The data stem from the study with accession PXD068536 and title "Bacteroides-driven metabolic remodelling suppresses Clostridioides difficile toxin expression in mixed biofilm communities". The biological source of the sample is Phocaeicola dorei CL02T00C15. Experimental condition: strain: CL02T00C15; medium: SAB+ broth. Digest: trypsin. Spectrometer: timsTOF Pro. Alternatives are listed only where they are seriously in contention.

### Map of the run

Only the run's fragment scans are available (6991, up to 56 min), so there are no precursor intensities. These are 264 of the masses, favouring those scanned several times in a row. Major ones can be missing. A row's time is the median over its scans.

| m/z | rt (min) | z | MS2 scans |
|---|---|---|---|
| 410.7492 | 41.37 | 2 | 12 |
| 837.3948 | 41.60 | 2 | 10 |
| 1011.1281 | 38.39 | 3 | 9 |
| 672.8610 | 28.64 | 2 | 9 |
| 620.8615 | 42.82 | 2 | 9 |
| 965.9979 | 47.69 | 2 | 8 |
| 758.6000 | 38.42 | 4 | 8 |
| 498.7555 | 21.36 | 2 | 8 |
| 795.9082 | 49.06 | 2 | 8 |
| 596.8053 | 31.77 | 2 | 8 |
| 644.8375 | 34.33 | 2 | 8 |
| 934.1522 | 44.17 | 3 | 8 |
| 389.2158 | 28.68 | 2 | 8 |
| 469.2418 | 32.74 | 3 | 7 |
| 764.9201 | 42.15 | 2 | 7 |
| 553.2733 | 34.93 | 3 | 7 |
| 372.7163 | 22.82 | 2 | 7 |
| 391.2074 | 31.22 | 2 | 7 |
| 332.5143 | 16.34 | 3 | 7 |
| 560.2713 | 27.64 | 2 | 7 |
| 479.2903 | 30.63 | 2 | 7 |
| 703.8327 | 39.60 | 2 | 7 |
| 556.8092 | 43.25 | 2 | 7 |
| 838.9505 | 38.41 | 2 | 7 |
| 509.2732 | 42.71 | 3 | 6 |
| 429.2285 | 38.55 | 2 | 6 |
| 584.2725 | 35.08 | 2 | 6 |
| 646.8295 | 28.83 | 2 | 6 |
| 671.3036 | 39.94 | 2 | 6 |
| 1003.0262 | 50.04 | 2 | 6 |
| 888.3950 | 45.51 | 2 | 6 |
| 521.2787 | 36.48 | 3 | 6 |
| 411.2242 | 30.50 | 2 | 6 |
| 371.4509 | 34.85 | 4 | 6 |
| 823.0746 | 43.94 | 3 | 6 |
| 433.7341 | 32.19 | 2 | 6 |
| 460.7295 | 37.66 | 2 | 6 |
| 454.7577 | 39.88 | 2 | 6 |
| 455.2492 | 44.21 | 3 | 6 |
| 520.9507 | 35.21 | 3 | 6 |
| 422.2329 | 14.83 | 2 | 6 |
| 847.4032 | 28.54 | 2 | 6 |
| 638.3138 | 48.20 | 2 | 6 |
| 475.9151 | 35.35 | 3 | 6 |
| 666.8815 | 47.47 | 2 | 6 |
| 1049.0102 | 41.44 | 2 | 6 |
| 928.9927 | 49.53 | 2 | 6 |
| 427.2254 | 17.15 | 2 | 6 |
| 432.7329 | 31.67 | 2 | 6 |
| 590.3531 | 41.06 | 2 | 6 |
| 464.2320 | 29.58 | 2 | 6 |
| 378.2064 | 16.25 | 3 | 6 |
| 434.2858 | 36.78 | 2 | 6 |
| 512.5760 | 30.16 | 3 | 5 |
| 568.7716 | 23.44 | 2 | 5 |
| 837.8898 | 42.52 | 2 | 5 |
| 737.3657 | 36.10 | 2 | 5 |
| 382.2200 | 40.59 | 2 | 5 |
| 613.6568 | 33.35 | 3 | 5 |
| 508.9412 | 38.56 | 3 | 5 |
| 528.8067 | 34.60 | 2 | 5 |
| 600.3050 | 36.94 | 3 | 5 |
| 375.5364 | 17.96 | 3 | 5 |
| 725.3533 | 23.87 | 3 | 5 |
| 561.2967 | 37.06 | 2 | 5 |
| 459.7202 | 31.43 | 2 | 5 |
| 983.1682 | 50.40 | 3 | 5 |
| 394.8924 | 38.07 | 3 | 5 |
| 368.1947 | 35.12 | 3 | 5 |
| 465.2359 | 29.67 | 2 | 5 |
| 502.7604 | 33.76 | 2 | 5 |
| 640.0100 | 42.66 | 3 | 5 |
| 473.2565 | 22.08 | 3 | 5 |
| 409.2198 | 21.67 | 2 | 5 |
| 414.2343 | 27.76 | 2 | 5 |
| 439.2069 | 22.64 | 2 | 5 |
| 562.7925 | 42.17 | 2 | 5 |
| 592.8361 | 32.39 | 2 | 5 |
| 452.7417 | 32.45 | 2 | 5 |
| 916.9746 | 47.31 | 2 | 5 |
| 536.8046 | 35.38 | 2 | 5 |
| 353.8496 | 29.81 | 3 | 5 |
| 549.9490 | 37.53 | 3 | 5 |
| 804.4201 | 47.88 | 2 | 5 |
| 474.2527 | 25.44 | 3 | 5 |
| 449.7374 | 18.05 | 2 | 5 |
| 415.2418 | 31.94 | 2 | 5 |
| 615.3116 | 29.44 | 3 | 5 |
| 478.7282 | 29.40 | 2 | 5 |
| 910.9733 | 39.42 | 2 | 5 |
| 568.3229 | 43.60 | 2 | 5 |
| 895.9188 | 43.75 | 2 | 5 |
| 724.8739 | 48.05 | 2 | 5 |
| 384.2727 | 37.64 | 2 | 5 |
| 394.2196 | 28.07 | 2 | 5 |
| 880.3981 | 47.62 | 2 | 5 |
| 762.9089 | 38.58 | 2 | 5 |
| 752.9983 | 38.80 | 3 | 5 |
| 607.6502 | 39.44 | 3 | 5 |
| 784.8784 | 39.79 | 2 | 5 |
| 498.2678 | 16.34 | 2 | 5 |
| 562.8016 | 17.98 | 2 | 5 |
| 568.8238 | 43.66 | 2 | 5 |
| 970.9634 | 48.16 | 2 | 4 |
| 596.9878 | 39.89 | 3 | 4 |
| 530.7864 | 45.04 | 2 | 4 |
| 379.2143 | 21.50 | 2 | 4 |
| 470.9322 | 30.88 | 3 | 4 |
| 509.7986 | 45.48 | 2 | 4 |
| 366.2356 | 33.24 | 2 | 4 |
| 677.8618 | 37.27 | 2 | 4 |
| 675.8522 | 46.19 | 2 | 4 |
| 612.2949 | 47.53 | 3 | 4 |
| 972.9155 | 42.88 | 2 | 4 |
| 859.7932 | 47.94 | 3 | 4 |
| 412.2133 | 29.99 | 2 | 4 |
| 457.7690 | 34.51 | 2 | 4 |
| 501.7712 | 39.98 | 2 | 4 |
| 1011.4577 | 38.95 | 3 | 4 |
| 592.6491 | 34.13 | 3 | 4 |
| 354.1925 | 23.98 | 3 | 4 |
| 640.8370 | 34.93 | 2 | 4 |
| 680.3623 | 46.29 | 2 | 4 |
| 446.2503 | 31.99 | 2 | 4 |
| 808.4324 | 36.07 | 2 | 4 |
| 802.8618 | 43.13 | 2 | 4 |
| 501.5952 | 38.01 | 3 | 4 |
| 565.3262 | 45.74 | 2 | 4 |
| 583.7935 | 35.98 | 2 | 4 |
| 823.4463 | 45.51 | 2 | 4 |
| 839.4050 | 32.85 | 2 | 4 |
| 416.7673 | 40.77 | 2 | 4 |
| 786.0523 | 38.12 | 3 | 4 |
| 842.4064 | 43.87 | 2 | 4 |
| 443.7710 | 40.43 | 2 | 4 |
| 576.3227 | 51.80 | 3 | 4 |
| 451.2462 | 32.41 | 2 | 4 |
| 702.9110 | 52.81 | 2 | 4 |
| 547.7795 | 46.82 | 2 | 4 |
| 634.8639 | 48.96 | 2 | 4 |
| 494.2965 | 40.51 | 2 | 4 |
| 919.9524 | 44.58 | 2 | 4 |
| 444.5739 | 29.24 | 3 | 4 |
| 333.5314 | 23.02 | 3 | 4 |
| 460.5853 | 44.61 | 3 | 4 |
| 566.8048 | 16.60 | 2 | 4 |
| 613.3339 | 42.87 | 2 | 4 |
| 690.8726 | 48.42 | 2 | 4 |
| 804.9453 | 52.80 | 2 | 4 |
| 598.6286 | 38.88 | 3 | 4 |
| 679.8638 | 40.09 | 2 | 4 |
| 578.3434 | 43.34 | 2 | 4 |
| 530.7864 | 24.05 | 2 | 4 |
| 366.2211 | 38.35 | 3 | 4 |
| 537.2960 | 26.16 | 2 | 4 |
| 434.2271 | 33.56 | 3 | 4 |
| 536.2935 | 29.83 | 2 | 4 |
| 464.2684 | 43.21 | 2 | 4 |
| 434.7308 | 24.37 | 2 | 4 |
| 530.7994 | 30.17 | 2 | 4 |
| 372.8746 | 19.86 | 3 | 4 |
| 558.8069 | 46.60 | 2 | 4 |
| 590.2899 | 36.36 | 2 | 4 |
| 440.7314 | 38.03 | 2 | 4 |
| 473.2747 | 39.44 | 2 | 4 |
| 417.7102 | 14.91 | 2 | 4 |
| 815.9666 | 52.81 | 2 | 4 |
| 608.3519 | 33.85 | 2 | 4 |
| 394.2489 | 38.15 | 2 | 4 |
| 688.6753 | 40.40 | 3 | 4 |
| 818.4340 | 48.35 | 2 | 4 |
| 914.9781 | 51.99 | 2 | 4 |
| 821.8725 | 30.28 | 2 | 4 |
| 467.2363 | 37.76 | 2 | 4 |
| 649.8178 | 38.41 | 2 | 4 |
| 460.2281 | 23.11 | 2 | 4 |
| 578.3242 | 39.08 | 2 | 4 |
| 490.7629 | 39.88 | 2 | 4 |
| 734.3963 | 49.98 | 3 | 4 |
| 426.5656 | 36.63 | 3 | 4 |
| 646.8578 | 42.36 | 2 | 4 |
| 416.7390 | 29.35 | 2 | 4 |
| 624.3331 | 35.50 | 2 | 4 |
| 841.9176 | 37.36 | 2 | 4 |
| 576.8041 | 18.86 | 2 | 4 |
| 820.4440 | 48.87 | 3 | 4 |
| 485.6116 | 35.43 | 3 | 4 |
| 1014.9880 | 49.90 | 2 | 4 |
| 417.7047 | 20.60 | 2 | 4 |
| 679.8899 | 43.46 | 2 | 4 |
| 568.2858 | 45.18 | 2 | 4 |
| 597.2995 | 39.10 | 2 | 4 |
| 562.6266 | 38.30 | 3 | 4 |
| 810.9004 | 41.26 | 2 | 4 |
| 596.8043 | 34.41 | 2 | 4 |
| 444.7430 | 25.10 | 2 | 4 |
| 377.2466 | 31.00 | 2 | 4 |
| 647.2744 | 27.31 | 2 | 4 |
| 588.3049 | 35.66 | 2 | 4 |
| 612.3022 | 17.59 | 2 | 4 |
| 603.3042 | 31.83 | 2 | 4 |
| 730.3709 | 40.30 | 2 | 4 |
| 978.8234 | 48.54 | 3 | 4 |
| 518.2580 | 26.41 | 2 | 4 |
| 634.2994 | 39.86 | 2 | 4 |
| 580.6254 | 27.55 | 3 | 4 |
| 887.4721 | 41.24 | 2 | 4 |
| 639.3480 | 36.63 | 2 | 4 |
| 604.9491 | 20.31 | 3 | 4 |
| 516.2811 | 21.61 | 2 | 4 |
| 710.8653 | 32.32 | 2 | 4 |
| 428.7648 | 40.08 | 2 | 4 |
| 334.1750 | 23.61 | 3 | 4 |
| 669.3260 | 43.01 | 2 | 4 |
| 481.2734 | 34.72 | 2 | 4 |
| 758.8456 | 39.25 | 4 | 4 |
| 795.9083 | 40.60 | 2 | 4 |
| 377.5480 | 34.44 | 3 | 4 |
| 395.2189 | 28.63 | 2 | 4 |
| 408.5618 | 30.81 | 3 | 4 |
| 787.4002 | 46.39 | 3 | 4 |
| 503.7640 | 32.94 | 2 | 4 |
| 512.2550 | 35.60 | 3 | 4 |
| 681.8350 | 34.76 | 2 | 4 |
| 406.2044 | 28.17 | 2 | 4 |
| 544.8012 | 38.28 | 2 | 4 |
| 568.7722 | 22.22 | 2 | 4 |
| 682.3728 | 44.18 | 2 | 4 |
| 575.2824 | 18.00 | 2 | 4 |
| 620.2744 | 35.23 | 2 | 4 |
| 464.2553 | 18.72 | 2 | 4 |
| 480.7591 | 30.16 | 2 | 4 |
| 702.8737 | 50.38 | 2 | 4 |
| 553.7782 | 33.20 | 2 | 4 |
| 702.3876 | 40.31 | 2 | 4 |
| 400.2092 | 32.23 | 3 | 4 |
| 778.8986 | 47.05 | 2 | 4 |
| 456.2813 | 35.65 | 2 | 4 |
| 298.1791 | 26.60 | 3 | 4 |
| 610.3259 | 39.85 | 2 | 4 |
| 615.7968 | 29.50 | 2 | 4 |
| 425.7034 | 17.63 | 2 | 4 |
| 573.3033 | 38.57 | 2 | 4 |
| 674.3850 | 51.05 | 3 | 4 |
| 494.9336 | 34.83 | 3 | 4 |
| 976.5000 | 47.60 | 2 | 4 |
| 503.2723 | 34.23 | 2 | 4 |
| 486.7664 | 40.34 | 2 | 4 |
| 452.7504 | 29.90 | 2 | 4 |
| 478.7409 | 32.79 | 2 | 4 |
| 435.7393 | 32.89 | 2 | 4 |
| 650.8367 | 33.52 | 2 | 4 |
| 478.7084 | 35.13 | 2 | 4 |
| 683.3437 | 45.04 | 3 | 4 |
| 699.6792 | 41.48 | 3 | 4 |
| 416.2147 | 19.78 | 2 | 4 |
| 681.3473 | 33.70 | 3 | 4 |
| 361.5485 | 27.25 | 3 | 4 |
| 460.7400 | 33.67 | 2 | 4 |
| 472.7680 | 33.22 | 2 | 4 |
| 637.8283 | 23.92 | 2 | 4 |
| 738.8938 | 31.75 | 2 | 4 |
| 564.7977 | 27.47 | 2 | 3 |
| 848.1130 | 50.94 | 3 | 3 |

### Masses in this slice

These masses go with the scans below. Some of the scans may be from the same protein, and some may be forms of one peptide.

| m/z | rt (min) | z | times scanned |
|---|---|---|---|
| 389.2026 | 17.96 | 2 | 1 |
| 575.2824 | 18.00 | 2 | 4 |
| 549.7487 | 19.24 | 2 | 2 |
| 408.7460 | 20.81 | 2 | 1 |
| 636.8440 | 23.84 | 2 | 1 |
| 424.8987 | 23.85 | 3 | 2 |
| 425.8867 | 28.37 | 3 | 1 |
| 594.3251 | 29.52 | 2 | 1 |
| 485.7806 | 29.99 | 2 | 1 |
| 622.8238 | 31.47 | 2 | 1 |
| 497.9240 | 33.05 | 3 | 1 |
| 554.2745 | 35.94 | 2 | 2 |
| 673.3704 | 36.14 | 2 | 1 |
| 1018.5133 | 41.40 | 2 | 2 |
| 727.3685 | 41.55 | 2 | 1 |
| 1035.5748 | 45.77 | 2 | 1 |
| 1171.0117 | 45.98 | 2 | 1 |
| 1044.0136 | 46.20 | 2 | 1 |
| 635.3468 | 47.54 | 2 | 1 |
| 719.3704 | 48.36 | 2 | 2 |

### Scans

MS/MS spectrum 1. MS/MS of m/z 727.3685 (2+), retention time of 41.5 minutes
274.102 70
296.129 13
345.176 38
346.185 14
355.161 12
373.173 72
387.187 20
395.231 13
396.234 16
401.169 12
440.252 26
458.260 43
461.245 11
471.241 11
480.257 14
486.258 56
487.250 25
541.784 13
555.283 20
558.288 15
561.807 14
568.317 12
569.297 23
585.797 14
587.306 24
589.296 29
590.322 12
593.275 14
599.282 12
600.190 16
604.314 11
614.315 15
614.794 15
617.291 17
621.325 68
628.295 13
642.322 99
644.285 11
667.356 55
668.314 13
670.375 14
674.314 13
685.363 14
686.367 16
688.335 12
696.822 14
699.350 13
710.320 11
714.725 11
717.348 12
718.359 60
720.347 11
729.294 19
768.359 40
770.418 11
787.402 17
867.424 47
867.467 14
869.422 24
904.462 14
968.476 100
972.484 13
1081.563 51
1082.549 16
Peaks accounted for: {"y3 +FTK": 395.23, "y5 +PE": 621.33, "y6 +M(+15.99)": 768.36, "y7 +V": 867.42, "y8 +T": 968.48, "y9 +L": 1081.56, "b3 +SAD": 274.10, "b4 +V": 373.17, "b5 +L": 486.26, "b6 +T": 587.31, "b7 +V": 686.37, "b4-H2O": 355.16, "b6-H2O": 569.30, "a4": 345.18, "a5": 458.26, "prec-H2O^2": 718.36, "internal LTVM(+15.99)": 461.25}
Top hit: SADVLTVM(+15.99)PEFTK
Match confidence: almost certain, 99%

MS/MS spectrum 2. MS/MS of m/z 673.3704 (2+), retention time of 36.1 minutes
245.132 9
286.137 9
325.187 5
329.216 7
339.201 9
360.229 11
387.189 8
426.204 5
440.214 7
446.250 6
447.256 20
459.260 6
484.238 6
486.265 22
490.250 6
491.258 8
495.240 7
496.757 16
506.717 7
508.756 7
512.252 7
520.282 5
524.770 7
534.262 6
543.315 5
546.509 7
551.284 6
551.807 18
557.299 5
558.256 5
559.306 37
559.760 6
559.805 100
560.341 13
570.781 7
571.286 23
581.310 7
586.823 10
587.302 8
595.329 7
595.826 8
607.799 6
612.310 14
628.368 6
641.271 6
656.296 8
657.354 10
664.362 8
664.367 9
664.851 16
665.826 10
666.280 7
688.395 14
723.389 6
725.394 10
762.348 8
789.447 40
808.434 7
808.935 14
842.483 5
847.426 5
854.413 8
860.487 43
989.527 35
Peaks accounted for: {"y4": 360.23, "y5 +S": 447.26, "y6 +I": 560.34, "y7 +Q": 688.40, "y8 +T": 789.45, "y9 +A": 860.49, "y10 +E": 989.53, "y11^2 +I": 551.81, "y12^2 +S": 595.33, "b5": 486.27, "b6 +A": 557.30, "y6-NH3": 543.32, "y9-H2O": 842.48, "y12-NH3^2": 586.82, "b4-H2O": 339.20, "prec-H2O^2": 664.36, "prec-NH3^2": 664.85, "y12^2 13C": 595.83}
Top hit: GVSIEATQISGVGK
Match confidence: almost certain, 99%

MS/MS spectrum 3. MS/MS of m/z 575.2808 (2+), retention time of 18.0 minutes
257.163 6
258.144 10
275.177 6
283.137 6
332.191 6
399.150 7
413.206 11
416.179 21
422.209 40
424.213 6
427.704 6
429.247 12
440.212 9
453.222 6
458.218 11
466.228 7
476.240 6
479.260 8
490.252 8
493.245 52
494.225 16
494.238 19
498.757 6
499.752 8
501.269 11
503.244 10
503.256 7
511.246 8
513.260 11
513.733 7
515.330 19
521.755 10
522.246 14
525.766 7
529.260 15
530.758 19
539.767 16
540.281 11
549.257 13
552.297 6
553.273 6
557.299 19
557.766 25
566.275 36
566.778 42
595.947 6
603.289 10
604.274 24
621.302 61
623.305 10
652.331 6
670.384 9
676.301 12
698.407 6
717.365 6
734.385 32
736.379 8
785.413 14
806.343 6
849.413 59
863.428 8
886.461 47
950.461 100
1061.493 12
Peaks accounted for: {"y3 +M(+15.99)QK": 422.21, "y4 +A": 493.25, "y5 +Q": 621.30, "y6 +I": 734.39, "y7 +D": 849.41, "y8 +T": 950.46, "y9^2 +Q": 539.77, "b4": 416.18, "b5 +I": 529.26, "y2-H2O": 257.16, "y2-NH3": 258.14, "y4-CH4SO": 429.25, "y5-NH3": 604.27, "y6-CH4SO": 670.38, "y6-NH3": 717.37, "y7-CH4SO": 785.41, "y8-CH4SO": 886.46, "y9-NH3": 1061.49, "y9-H2O^2": 530.76, "b3-H2O": 283.14, "b4-NH3": 399.15, "b5-H2O": 511.25, "a5": 501.27, "prec-H2O^2": 566.28, "prec-H2O^2 13C": 566.78}
Top hit: AQTDIQAM(+15.99)QK
Match confidence: almost certain, 99%

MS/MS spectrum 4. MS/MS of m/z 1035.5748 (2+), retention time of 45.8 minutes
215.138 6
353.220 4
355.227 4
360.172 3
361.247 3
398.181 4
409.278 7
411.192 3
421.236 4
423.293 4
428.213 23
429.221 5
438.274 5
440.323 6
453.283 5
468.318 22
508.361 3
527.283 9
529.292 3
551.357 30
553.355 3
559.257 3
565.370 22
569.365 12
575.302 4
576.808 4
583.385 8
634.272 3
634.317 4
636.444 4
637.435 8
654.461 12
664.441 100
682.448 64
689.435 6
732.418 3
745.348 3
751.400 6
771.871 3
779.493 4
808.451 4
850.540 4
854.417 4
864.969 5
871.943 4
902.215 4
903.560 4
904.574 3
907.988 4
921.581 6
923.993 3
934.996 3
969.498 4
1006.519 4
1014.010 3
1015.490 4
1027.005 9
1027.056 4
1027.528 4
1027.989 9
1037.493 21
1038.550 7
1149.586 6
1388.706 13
Peaks accounted for: {"y3 +ITK": 361.25, "y7": 732.42, "y12": 1149.59, "y12^2": 575.30, "y15 +PAA": 1388.71, "y16^2 +I": 751.40, "y19^2 +VLT": 907.99, "b5": 468.32, "b6 +T": 569.37, "b7 +I": 682.45, "b8 +P": 779.49, "b9 +A": 850.54, "b10 +A": 921.58, "b6-H2O": 551.36, "b7-H2O": 664.44, "b10-H2O": 903.56, "a5": 440.32, "prec-NH3^2": 1027.06, "internal LT": 215.14, "internal IPAA": 353.22}
Top hit: VGVVLTIPAAGSEGSGNTVITK
Match confidence: highly likely, 90%

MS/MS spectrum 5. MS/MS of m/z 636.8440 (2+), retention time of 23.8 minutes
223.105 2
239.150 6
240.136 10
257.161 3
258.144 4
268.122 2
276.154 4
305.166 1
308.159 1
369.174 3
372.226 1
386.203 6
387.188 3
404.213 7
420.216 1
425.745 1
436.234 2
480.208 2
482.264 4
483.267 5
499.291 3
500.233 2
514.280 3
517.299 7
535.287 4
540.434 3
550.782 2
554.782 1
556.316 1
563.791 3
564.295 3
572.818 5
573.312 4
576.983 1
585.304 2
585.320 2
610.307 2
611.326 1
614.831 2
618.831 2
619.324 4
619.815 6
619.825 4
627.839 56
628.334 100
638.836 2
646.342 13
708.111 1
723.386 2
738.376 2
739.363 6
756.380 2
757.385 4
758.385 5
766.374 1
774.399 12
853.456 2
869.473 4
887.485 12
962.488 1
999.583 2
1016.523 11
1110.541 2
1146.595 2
Peaks accounted for: {"y2 +EK": 276.15, "y3 +Q": 404.21, "y4 +L": 517.30, "y5 +E": 646.34, "y6 +Q": 774.40, "y7 +L": 887.49, "y8 +E": 1016.52, "y9^2 +K": 572.82, "b2 +QK": 257.16, "b3 +E": 386.20, "b4 +L": 499.29, "b6 +QE": 756.38, "b7 +L": 869.47, "b9^2 +QE": 563.79, "y2-H2O": 258.14, "y3-NH3": 387.19, "y9-NH3^2": 564.30, "b2-H2O": 239.15, "b2-NH3": 240.14, "b3-NH3": 369.17, "b4-NH3": 482.26, "b6-H2O": 738.38, "b6-NH3": 739.36, "b9-H2O^2": 554.78, "prec-H2O^2": 627.84, "prec-NH3^2": 628.33, "internal ELQE": 500.23}
Top hit: QKELQELQEK
Match confidence: almost certain, 99%

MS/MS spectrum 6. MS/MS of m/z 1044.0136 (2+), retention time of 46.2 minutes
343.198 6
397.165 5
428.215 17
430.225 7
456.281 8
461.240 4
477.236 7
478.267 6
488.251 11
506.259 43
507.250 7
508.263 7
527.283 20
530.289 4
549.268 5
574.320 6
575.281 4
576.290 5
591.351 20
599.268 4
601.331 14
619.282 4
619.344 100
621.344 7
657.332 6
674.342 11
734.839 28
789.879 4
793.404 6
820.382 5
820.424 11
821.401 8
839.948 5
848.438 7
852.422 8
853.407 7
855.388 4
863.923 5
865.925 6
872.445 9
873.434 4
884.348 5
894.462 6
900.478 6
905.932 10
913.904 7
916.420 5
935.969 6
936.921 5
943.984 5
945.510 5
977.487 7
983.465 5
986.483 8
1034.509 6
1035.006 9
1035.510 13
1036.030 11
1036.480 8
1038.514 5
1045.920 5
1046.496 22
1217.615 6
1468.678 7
Peaks accounted for: {"y5": 477.24, "y9": 855.39, "y15": 1468.68, "y15^2": 734.84, "y19^2": 905.93, "b5": 506.26, "b6 +I": 619.34, "y18-H2O^2": 853.41, "b5-H2O": 488.25, "b6-H2O": 601.33, "a5": 478.27, "a6": 591.35, "prec-H2O^2": 1035.01, "prec-NH3^2": 1035.51, "internal SAAI": 343.20}
Top hit: LYSAAIPMGLSQYGSATDGGK
Match confidence: highly likely, 90%

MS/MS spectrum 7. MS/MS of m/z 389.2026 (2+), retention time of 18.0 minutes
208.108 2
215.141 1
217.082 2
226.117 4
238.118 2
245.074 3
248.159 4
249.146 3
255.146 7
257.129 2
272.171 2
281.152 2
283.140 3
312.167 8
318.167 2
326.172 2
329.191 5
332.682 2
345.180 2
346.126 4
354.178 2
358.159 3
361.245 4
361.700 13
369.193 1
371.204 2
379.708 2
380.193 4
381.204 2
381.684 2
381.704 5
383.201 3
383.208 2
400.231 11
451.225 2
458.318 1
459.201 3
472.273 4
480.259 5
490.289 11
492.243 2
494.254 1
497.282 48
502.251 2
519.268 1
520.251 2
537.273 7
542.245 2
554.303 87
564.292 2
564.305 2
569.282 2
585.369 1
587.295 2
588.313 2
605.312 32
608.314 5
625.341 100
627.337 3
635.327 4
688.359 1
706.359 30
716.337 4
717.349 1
Peaks accounted for: {"y2 +TK": 248.16, "y3 +L": 361.25, "y4 +E": 490.29, "y5 +D": 605.31, "y6 +T": 706.36, "y4-H2O": 472.27, "y5-H2O": 587.30, "y6-H2O": 688.36, "prec-H2O^2": 380.19}
Top hit: ATDELTK
Match confidence: almost certain, 99%

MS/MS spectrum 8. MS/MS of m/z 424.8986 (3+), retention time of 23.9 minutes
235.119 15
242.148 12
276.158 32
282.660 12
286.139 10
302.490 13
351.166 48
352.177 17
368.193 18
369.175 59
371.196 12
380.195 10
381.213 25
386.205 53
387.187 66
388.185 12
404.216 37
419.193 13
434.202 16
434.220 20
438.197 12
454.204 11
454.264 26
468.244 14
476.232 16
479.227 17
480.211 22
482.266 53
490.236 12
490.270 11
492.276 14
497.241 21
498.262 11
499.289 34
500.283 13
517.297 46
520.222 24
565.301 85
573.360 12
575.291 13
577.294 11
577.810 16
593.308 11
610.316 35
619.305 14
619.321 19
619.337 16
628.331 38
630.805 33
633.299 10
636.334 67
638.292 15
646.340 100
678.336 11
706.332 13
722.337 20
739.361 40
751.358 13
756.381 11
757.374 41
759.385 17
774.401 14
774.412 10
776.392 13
Same neutral mass as scan 5, in a different charge state and at about the same time. Recurring here: scan 5's b3, b4, b6, y2, y3, y4, y5 and y6.
Peaks accounted for: {"y2 +EK": 276.16, "y3 +Q": 404.22, "y4 +L": 517.30, "y5 +E": 646.34, "y6 +Q": 774.40, "b3 +QKE": 386.21, "b4 +L": 499.29, "b6 +QE": 756.38, "y3-NH3": 387.19, "y5-H2O": 628.33, "y6-NH3": 757.37, "b3-H2O": 368.19, "b3-NH3": 369.18, "b4-NH3": 482.27, "b5-NH3": 610.32, "b6-NH3": 739.36, "b8-H2O^2": 490.27, "internal LQ": 242.15, "internal ELQ": 371.20}
Top hit: QKELQELQEK
Match confidence: almost certain, 99%

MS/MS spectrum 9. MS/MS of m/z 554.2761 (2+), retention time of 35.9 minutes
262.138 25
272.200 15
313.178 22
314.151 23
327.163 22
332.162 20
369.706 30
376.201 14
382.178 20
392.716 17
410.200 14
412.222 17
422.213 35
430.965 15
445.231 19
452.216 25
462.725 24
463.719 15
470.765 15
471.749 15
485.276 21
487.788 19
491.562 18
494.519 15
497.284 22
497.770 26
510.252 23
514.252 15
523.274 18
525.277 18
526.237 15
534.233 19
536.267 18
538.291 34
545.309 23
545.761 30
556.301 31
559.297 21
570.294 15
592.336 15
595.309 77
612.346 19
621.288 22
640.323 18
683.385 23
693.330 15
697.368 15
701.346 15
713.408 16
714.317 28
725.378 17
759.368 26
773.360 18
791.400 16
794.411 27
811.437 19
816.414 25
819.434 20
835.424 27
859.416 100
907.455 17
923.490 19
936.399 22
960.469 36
Peaks accounted for: {"y2 +DK": 262.14, "y4 +IY": 538.29, "y5 +G": 595.31, "y7 +TY": 859.42, "y8 +T": 960.47, "b3-H2O": 332.16, "prec-NH3^2": 545.76}
Top hit: FTTYGIYDK
Match confidence: almost certain, 99%

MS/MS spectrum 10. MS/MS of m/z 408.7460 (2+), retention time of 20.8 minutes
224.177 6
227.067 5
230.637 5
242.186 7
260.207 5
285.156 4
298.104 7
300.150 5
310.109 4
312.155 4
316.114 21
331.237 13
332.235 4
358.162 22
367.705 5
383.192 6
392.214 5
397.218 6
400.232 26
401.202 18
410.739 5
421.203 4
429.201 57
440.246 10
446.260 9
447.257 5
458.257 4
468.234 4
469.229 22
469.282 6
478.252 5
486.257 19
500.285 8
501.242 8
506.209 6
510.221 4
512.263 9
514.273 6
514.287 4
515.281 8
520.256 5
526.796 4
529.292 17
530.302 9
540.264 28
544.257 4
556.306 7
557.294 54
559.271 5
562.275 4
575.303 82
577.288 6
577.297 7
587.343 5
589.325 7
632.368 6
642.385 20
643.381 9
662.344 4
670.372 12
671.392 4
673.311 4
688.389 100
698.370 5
Peaks accounted for: {"y3 +AIK": 331.24, "y4 +D": 446.26, "y5 +E": 575.30, "y6 +I": 688.39, "b2 +KI": 242.19, "b4 +ED": 486.26, "b5 +A": 557.29, "b6 +I": 670.37, "b2-H2O": 224.18, "b4-NH3": 469.23, "b5-NH3": 540.26, "a6": 642.39, "prec-NH3^2": 400.23, "internal EDA-H2O": 298.10, "internal EDA": 316.11, "internal IED": 358.16, "internal IEDA": 429.20}
Top hit: KIEDAIK
Match confidence: almost certain, 99%

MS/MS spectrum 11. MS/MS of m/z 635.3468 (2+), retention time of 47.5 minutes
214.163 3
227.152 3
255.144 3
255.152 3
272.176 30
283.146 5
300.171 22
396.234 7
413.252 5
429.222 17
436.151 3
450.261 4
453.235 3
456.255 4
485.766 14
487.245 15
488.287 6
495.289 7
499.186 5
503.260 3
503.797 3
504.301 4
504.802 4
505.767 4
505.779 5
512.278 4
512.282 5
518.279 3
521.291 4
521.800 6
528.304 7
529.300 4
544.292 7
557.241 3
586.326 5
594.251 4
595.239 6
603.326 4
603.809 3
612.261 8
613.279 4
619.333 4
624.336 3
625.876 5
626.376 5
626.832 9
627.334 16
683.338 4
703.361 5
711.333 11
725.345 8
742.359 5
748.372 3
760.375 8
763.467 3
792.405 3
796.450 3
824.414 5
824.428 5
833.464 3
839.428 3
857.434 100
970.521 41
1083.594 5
Peaks accounted for: {"y6": 703.36, "y7 +G": 760.38, "y8 +P": 857.43, "y8^2": 429.22, "y9 +L": 970.52, "y9^2": 485.77, "y10 +I": 1083.59, "b2 +WI": 300.17, "b3 +L": 413.25, "y7-H2O": 742.36, "y8-H2O": 839.43, "a2": 272.18, "prec-NH3^2": 626.83, "internal PGNDDL": 612.26}
Top hit: WILPGNDDLVK
Match confidence: almost certain, 99%

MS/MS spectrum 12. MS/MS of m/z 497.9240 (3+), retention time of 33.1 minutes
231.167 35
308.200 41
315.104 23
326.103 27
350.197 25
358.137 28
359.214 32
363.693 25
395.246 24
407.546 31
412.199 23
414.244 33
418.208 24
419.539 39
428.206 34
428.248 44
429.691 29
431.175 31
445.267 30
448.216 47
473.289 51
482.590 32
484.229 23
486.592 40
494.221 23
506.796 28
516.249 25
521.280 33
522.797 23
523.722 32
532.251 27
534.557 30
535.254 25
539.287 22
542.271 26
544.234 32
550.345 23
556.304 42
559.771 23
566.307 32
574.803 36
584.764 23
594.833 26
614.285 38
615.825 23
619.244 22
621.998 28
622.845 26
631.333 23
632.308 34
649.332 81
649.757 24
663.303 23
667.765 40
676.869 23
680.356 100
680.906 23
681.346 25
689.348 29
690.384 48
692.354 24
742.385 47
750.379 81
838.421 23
Peaks accounted for: {"y4": 521.28, "y5 +Q": 649.33, "y6 +T": 750.38, "b4": 428.25, "b5 +Q": 556.30, "b6 +W": 742.39, "y5-NH3": 632.31, "b5-NH3": 539.29}
Top hit: KGELQWTQYPNK
Match confidence: highly likely, 90%

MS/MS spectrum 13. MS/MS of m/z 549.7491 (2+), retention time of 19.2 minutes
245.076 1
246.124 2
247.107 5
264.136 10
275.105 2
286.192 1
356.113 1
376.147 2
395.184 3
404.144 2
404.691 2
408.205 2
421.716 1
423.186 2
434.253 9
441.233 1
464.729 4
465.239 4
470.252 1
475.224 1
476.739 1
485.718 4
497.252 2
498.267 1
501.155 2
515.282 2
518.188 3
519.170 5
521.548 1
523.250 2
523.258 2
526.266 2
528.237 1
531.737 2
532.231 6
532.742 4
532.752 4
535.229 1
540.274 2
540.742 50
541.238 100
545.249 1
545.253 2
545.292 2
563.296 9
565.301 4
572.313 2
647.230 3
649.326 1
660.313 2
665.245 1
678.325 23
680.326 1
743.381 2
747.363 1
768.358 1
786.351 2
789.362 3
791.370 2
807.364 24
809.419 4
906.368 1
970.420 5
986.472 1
Peaks accounted for: {"y3 +MKR": 434.25, "y4 +E": 563.30, "y5 +D": 678.33, "y6 +E": 807.36, "y7 +Y": 970.42, "y7^2": 485.72, "b5": 665.25, "y4-H2O": 545.29, "y5-H2O": 660.31, "y6-H2O": 789.36, "y6-H2O^2": 395.18, "b2-NH3": 275.11, "b3-NH3": 404.14, "b4-H2O": 518.19, "b4-NH3": 519.17, "b5-H2O": 647.23, "b7-H2O": 906.37, "a2": 264.14, "prec-H2O^2": 540.74, "prec-NH3^2": 541.24, "internal ED": 245.08}
Top hit: QYEDEMKR
Match confidence: almost certain, 99%

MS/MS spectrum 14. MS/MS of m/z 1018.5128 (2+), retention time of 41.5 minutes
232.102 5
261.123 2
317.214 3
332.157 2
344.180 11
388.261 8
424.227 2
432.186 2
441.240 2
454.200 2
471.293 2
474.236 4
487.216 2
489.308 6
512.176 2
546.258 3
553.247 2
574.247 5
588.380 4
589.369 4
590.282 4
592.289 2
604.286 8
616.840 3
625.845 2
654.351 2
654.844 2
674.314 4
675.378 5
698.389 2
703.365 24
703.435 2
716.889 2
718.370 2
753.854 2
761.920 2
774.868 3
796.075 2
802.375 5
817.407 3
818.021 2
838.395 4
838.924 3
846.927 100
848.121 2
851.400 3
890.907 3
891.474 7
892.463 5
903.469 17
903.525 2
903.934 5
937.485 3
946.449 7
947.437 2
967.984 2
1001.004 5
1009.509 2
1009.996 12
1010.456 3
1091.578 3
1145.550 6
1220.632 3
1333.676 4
Peaks accounted for: {"y3 +AVK": 317.21, "y4 +A": 388.26, "y5 +T": 489.31, "y6 +V": 588.38, "y9 +STD": 891.47, "y13": 1333.68, "y16^2 +PYV": 846.93, "y17^2 +I": 903.47, "y18^2 +E": 967.98, "b3 +TEI": 344.18, "b4 +P": 441.24, "b5 +Y": 604.29, "b6 +V": 703.37, "b7 +N": 817.41, "b8 +E": 946.45, "b10 +AQ": 1145.55, "y5-H2O": 471.29, "prec-H2O^2": 1009.51, "prec-NH3^2": 1010.00, "internal PY": 261.12, "internal PYVN": 474.24, "internal PYVNEA": 674.31}
Top hit: TEIPYVNEAQSTDVTAAVK
Match confidence: almost certain, 99%

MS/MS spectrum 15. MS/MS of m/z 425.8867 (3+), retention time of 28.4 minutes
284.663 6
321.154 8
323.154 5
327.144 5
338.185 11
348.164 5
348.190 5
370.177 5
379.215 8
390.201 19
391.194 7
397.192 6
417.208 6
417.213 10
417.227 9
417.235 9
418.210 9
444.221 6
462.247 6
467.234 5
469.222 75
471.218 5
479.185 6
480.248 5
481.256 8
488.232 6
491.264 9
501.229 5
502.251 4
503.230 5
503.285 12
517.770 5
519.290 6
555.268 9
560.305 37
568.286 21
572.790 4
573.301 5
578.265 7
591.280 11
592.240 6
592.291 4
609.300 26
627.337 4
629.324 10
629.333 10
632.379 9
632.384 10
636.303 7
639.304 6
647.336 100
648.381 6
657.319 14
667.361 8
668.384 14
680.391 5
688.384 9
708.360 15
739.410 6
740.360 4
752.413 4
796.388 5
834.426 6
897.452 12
Peaks accounted for: {"y2 +YR": 338.19, "y3 +M": 469.22, "y4 +V": 568.29, "y5 +V": 667.36, "y6 +E": 796.39, "y7 +T": 897.45, "b3 +IQH": 379.22, "b4 +T": 480.25, "b5 +E": 609.30, "b6 +V": 708.36, "y2-NH3": 321.15, "y9-H2O^2": 572.79, "b4-H2O": 462.25, "b5-H2O": 591.28}
Top hit: IQHTEVVMYR
Match confidence: almost certain, 99%

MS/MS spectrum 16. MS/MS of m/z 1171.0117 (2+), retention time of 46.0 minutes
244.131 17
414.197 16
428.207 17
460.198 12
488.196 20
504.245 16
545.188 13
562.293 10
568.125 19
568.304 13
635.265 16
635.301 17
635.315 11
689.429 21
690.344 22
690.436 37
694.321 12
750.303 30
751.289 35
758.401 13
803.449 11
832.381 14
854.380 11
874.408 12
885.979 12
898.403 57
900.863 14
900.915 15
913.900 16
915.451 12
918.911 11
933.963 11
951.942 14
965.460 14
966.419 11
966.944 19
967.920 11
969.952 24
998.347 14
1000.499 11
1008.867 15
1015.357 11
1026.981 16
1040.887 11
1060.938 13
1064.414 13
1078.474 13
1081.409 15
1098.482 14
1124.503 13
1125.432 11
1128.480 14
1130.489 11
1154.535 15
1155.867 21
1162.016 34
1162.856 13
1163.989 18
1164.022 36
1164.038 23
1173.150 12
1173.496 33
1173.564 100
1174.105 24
Peaks accounted for: {"y7": 690.34, "b5": 488.20, "b6 +F": 635.27, "b10": 1125.43, "y3-NH3": 244.13, "y16-NH3^2": 918.91, "prec-H2O^2": 1162.02}
Top hit: AGTEEFDPDYYYSIEAQTGGK
Match confidence: highly likely, 90%

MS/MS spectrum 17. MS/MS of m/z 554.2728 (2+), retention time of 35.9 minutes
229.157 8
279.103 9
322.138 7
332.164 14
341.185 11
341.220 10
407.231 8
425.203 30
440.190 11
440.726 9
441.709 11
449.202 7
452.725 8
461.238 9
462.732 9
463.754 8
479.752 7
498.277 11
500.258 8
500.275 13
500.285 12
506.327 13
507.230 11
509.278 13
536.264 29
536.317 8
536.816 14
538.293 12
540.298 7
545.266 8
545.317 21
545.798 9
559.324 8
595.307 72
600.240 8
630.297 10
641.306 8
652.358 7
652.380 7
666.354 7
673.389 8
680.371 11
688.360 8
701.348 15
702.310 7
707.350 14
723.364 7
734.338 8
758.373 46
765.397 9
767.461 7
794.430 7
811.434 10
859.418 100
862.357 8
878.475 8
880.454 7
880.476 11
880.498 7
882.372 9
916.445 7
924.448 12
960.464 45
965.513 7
Same precursor as scan 9 and at about the same time. Shared peaks include scan 9's y4, y5, y7 and y8.
Peaks accounted for: {"y3 +YDK": 425.20, "y4 +I": 538.29, "y5 +G": 595.31, "y6 +Y": 758.37, "y7 +T": 859.42, "y8 +T": 960.46, "b3-H2O": 332.16, "prec-H2O^2": 545.27, "internal TYG": 322.14, "internal GIYD": 449.20}
Top hit: FTTYGIYDK
Match confidence: almost certain, 99%

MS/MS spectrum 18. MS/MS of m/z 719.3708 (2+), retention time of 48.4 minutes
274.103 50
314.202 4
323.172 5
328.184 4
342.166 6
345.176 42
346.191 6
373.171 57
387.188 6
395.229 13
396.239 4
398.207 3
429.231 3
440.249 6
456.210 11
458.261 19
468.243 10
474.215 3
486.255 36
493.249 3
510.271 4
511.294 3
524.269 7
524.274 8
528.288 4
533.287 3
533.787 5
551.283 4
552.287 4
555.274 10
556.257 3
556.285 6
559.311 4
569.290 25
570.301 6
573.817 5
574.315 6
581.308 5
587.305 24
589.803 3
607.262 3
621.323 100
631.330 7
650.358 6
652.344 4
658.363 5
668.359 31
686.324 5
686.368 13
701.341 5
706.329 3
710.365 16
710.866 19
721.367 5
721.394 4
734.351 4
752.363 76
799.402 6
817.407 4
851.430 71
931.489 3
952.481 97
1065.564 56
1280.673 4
Against scan 1, the neutral mass is about 16.00 Da lighter. The peaks in common include that scan's b3, b4, b5, b6, b7, y3 and y5. Shifted by that mass: scan 1's y6 to 752.36, y7 to 851.43, y8 to 952.48, y9 to 1065.56.
Peaks accounted for: {"y3 +FTK": 395.23, "y4 +E": 524.27, "y5 +P": 621.32, "y6 +M": 752.36, "y7 +V": 851.43, "y8 +T": 952.48, "y9 +L": 1065.56, "y9^2": 533.29, "b3 +SAD": 274.10, "b4 +V": 373.17, "b5 +L": 486.26, "b6 +T": 587.31, "b7 +V": 686.37, "b8 +M": 817.41, "y6-H2O": 734.35, "y9-H2O^2": 524.27, "y10-H2O^2": 573.82, "y11-H2O^2": 631.33, "b5-H2O": 468.24, "b6-H2O": 569.29, "b7-H2O": 668.36, "b8-H2O": 799.40, "a4": 345.18, "a5": 458.26, "a6": 559.31, "prec-H2O^2": 710.37, "internal DVL": 328.18, "internal DVLT": 429.23, "y10-H2O^2 13C": 574.32, "prec-H2O^2 13C": 710.87}
Top hit: SADVLTVMPEFTK
Match confidence: almost certain, 99%

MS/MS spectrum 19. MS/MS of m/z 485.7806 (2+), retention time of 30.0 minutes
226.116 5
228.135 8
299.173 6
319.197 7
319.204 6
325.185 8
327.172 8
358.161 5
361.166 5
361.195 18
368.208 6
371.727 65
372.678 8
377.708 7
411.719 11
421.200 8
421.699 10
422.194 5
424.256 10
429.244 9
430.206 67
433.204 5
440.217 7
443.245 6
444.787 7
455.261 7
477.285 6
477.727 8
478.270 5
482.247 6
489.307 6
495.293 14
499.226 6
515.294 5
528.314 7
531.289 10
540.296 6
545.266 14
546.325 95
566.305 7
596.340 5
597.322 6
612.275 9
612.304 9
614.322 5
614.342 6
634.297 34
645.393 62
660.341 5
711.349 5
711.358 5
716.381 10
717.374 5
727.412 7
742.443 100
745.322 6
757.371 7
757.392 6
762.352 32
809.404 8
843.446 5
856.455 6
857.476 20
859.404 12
Peaks accounted for: {"y3 +ATK": 319.20, "y5 +AV": 489.31, "y6 +G": 546.33, "y7 +V": 645.39, "y8 +P": 742.44, "y8^2": 371.73, "y9 +D": 857.48, "y9^2": 429.24, "y6-H2O": 528.31, "internal VGA": 228.14, "internal GAVA": 299.17, "internal PVGA": 325.19, "internal PVGAV": 424.26, "internal PVGAVA": 495.29}
Top hit: IDPVGAVATK
Match confidence: almost certain, 99%

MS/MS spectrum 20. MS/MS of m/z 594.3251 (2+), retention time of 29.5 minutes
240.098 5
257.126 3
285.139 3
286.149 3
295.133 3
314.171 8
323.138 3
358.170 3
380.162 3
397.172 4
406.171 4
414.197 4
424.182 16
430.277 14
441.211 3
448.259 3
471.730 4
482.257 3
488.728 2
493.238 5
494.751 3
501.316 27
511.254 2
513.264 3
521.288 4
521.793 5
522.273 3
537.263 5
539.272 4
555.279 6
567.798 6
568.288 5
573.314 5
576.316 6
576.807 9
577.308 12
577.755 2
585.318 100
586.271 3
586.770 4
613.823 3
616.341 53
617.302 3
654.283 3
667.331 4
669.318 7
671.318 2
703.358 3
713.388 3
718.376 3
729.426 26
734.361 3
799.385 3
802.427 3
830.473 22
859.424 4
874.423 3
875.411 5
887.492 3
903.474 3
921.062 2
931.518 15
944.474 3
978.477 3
Peaks accounted for: {"y4": 430.28, "y5 +A": 501.32, "y6 +D": 616.34, "y7 +L": 729.43, "y8 +T": 830.47, "y9 +T": 931.52, "b2 +QQ": 257.13, "b3 +T": 358.17, "y10-H2O^2": 521.29, "b2-NH3": 240.10, "b4-H2O": 441.21, "b5-NH3": 555.28, "b6-H2O": 669.32, "prec-H2O^2": 585.32, "y10-H2O^2 13C": 521.79}
Top hit: QQTTLDAGVVR
Match confidence: almost certain, 99%

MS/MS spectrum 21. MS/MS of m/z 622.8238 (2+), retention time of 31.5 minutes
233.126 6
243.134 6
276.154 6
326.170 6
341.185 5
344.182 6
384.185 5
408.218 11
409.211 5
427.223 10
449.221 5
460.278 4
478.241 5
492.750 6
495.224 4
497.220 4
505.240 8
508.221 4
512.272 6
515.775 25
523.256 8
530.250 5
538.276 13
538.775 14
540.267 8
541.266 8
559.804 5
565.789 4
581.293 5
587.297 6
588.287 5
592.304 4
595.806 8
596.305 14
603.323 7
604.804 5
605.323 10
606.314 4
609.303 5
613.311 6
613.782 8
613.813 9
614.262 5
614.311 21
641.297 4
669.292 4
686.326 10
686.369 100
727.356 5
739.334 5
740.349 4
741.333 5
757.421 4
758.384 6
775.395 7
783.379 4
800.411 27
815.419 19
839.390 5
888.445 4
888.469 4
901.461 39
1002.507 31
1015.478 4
Peaks accounted for: {"y2 +EK": 276.15, "y4 +AL": 460.28, "y6 +PE": 686.37, "y7 +N": 800.41, "y8 +T": 901.46, "y9 +T": 1002.51, "b2 +EL": 243.13, "b3 +T": 344.18, "y7-NH3": 783.38, "y9-H2O^2": 492.75, "b3-H2O": 326.17, "b4-H2O": 427.22, "b5-H2O": 541.27, "prec-H2O^2": 613.81, "prec-NH3^2": 614.31, "internal PEALE": 540.27}
Top hit: ELTTNPEALEK
Match confidence: almost certain, 99%

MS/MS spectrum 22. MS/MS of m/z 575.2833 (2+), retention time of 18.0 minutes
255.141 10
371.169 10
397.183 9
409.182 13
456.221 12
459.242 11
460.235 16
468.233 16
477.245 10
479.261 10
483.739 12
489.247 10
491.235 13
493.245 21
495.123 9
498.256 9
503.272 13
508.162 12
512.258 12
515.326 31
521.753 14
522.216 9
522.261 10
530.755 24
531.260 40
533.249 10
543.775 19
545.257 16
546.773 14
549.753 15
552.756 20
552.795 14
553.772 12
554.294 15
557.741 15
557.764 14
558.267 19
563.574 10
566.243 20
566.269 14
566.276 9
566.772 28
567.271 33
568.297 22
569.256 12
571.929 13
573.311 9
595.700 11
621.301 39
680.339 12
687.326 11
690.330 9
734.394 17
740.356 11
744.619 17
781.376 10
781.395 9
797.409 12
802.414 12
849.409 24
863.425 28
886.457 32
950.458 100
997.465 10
The same precursor as scan 3 and at about the same time. Recurring here: that scan's y4, y5, y6, y7 and y8.
Peaks accounted for: {"y4": 493.25, "y5 +Q": 621.30, "y6 +I": 734.39, "y7 +D": 849.41, "y8 +T": 950.46, "y8-CH4SO": 886.46, "y9-H2O^2": 530.76, "prec-H2O^2": 566.28, "prec-NH3^2": 566.77, "prec-NH3^2 13C": 567.27}
Top hit: AQTDIQAM(+15.99)QK
Match confidence: almost certain, 99%

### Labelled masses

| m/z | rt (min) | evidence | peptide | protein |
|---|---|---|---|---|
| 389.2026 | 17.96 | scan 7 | ATDELTK | OmpH family outer membrane protein (A0A5C6K6X2) |
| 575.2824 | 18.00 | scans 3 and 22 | AQTDIQAM(+15.99)QK | OmpH family outer membrane protein (A0A5C6K6X2) |
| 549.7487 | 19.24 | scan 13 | QYEDEMKR | OmpH family outer membrane protein (A0A5C6K6X2) |
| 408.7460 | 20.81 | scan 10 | KIEDAIK | OmpH family outer membrane protein (A0A5C6K6X2) |
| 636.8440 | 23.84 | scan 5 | QKELQELQEK | OmpH family outer membrane protein (A0A5C6K6X2) |
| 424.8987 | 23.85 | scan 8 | QKELQELQEK | OmpH family outer membrane protein (A0A5C6K6X2) |
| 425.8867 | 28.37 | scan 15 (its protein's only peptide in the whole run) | IQHTEVVMYR | Uroporphyrinogen-III synthase (A0A5C6LG73) (rests on one peptide) |
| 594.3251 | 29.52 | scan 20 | QQTTLDAGVVR | DUF4374 domain-containing protein (A0AAX2QYG0) |
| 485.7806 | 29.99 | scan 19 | IDPVGAVATK | DUF4374 domain-containing protein (A0AAX2QYG0) |
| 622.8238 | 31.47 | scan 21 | ELTTNPEALEK | Septum formation initiator family protein (A0A076J1H5) |
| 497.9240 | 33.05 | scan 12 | KGELQWTQYPNK | DUF4374 domain-containing protein (A0AAX2QYG0) |
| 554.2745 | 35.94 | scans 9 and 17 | FTTYGIYDK | DUF4374 domain-containing protein (A0AAX2QYG0) |
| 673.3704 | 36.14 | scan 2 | GVSIEATQISGVGK | DUF4374 domain-containing protein (A0AAX2QYG0) |
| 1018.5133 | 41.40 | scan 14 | TEIPYVNEAQSTDVTAAVK | OmpH family outer membrane protein (A0A5C6K6X2) |
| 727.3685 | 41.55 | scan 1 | SADVLTVM(+15.99)PEFTK | OmpH family outer membrane protein (A0A5C6K6X2) |
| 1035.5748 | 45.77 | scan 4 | VGVVLTIPAAGSEGSGNTVITK | Iron-containing alcohol dehydrogenase (A0A5M5ZQW7) |
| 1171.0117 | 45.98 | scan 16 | AGTEEFDPDYYYSIEAQTGGK | DUF4374 domain-containing protein (A0AAX2QYG0) |
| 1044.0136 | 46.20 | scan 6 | LYSAAIPMGLSQYGSATDGGK | DUF4374 domain-containing protein (A0AAX2QYG0) |
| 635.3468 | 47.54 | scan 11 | WILPGNDDLVK | DUF4374 domain-containing protein (A0AAX2QYG0) |
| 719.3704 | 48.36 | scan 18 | SADVLTVMPEFTK | OmpH family outer membrane protein (A0A5C6K6X2) |

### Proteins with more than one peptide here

- Scans 1, 3, 5, 7, 8, 10, 13, 14, 18 and 22: 7 peptides of OmpH family outer membrane protein (FSA04_16420, A0A5C6K6X2). These scans cover residues 27-64, 85-94, 120-126 and 143-161 of its 167 residues.
- Scans 2, 6, 9, 11, 12, 16, 17, 19 and 20: 8 peptides of DUF4374 domain-containing protein (E1J06_22230, A0AAX2QYG0). These scans cover residues 126-134, 205-236, 249-260, 321-331, 334-354 and 438-461 of its 466 residues.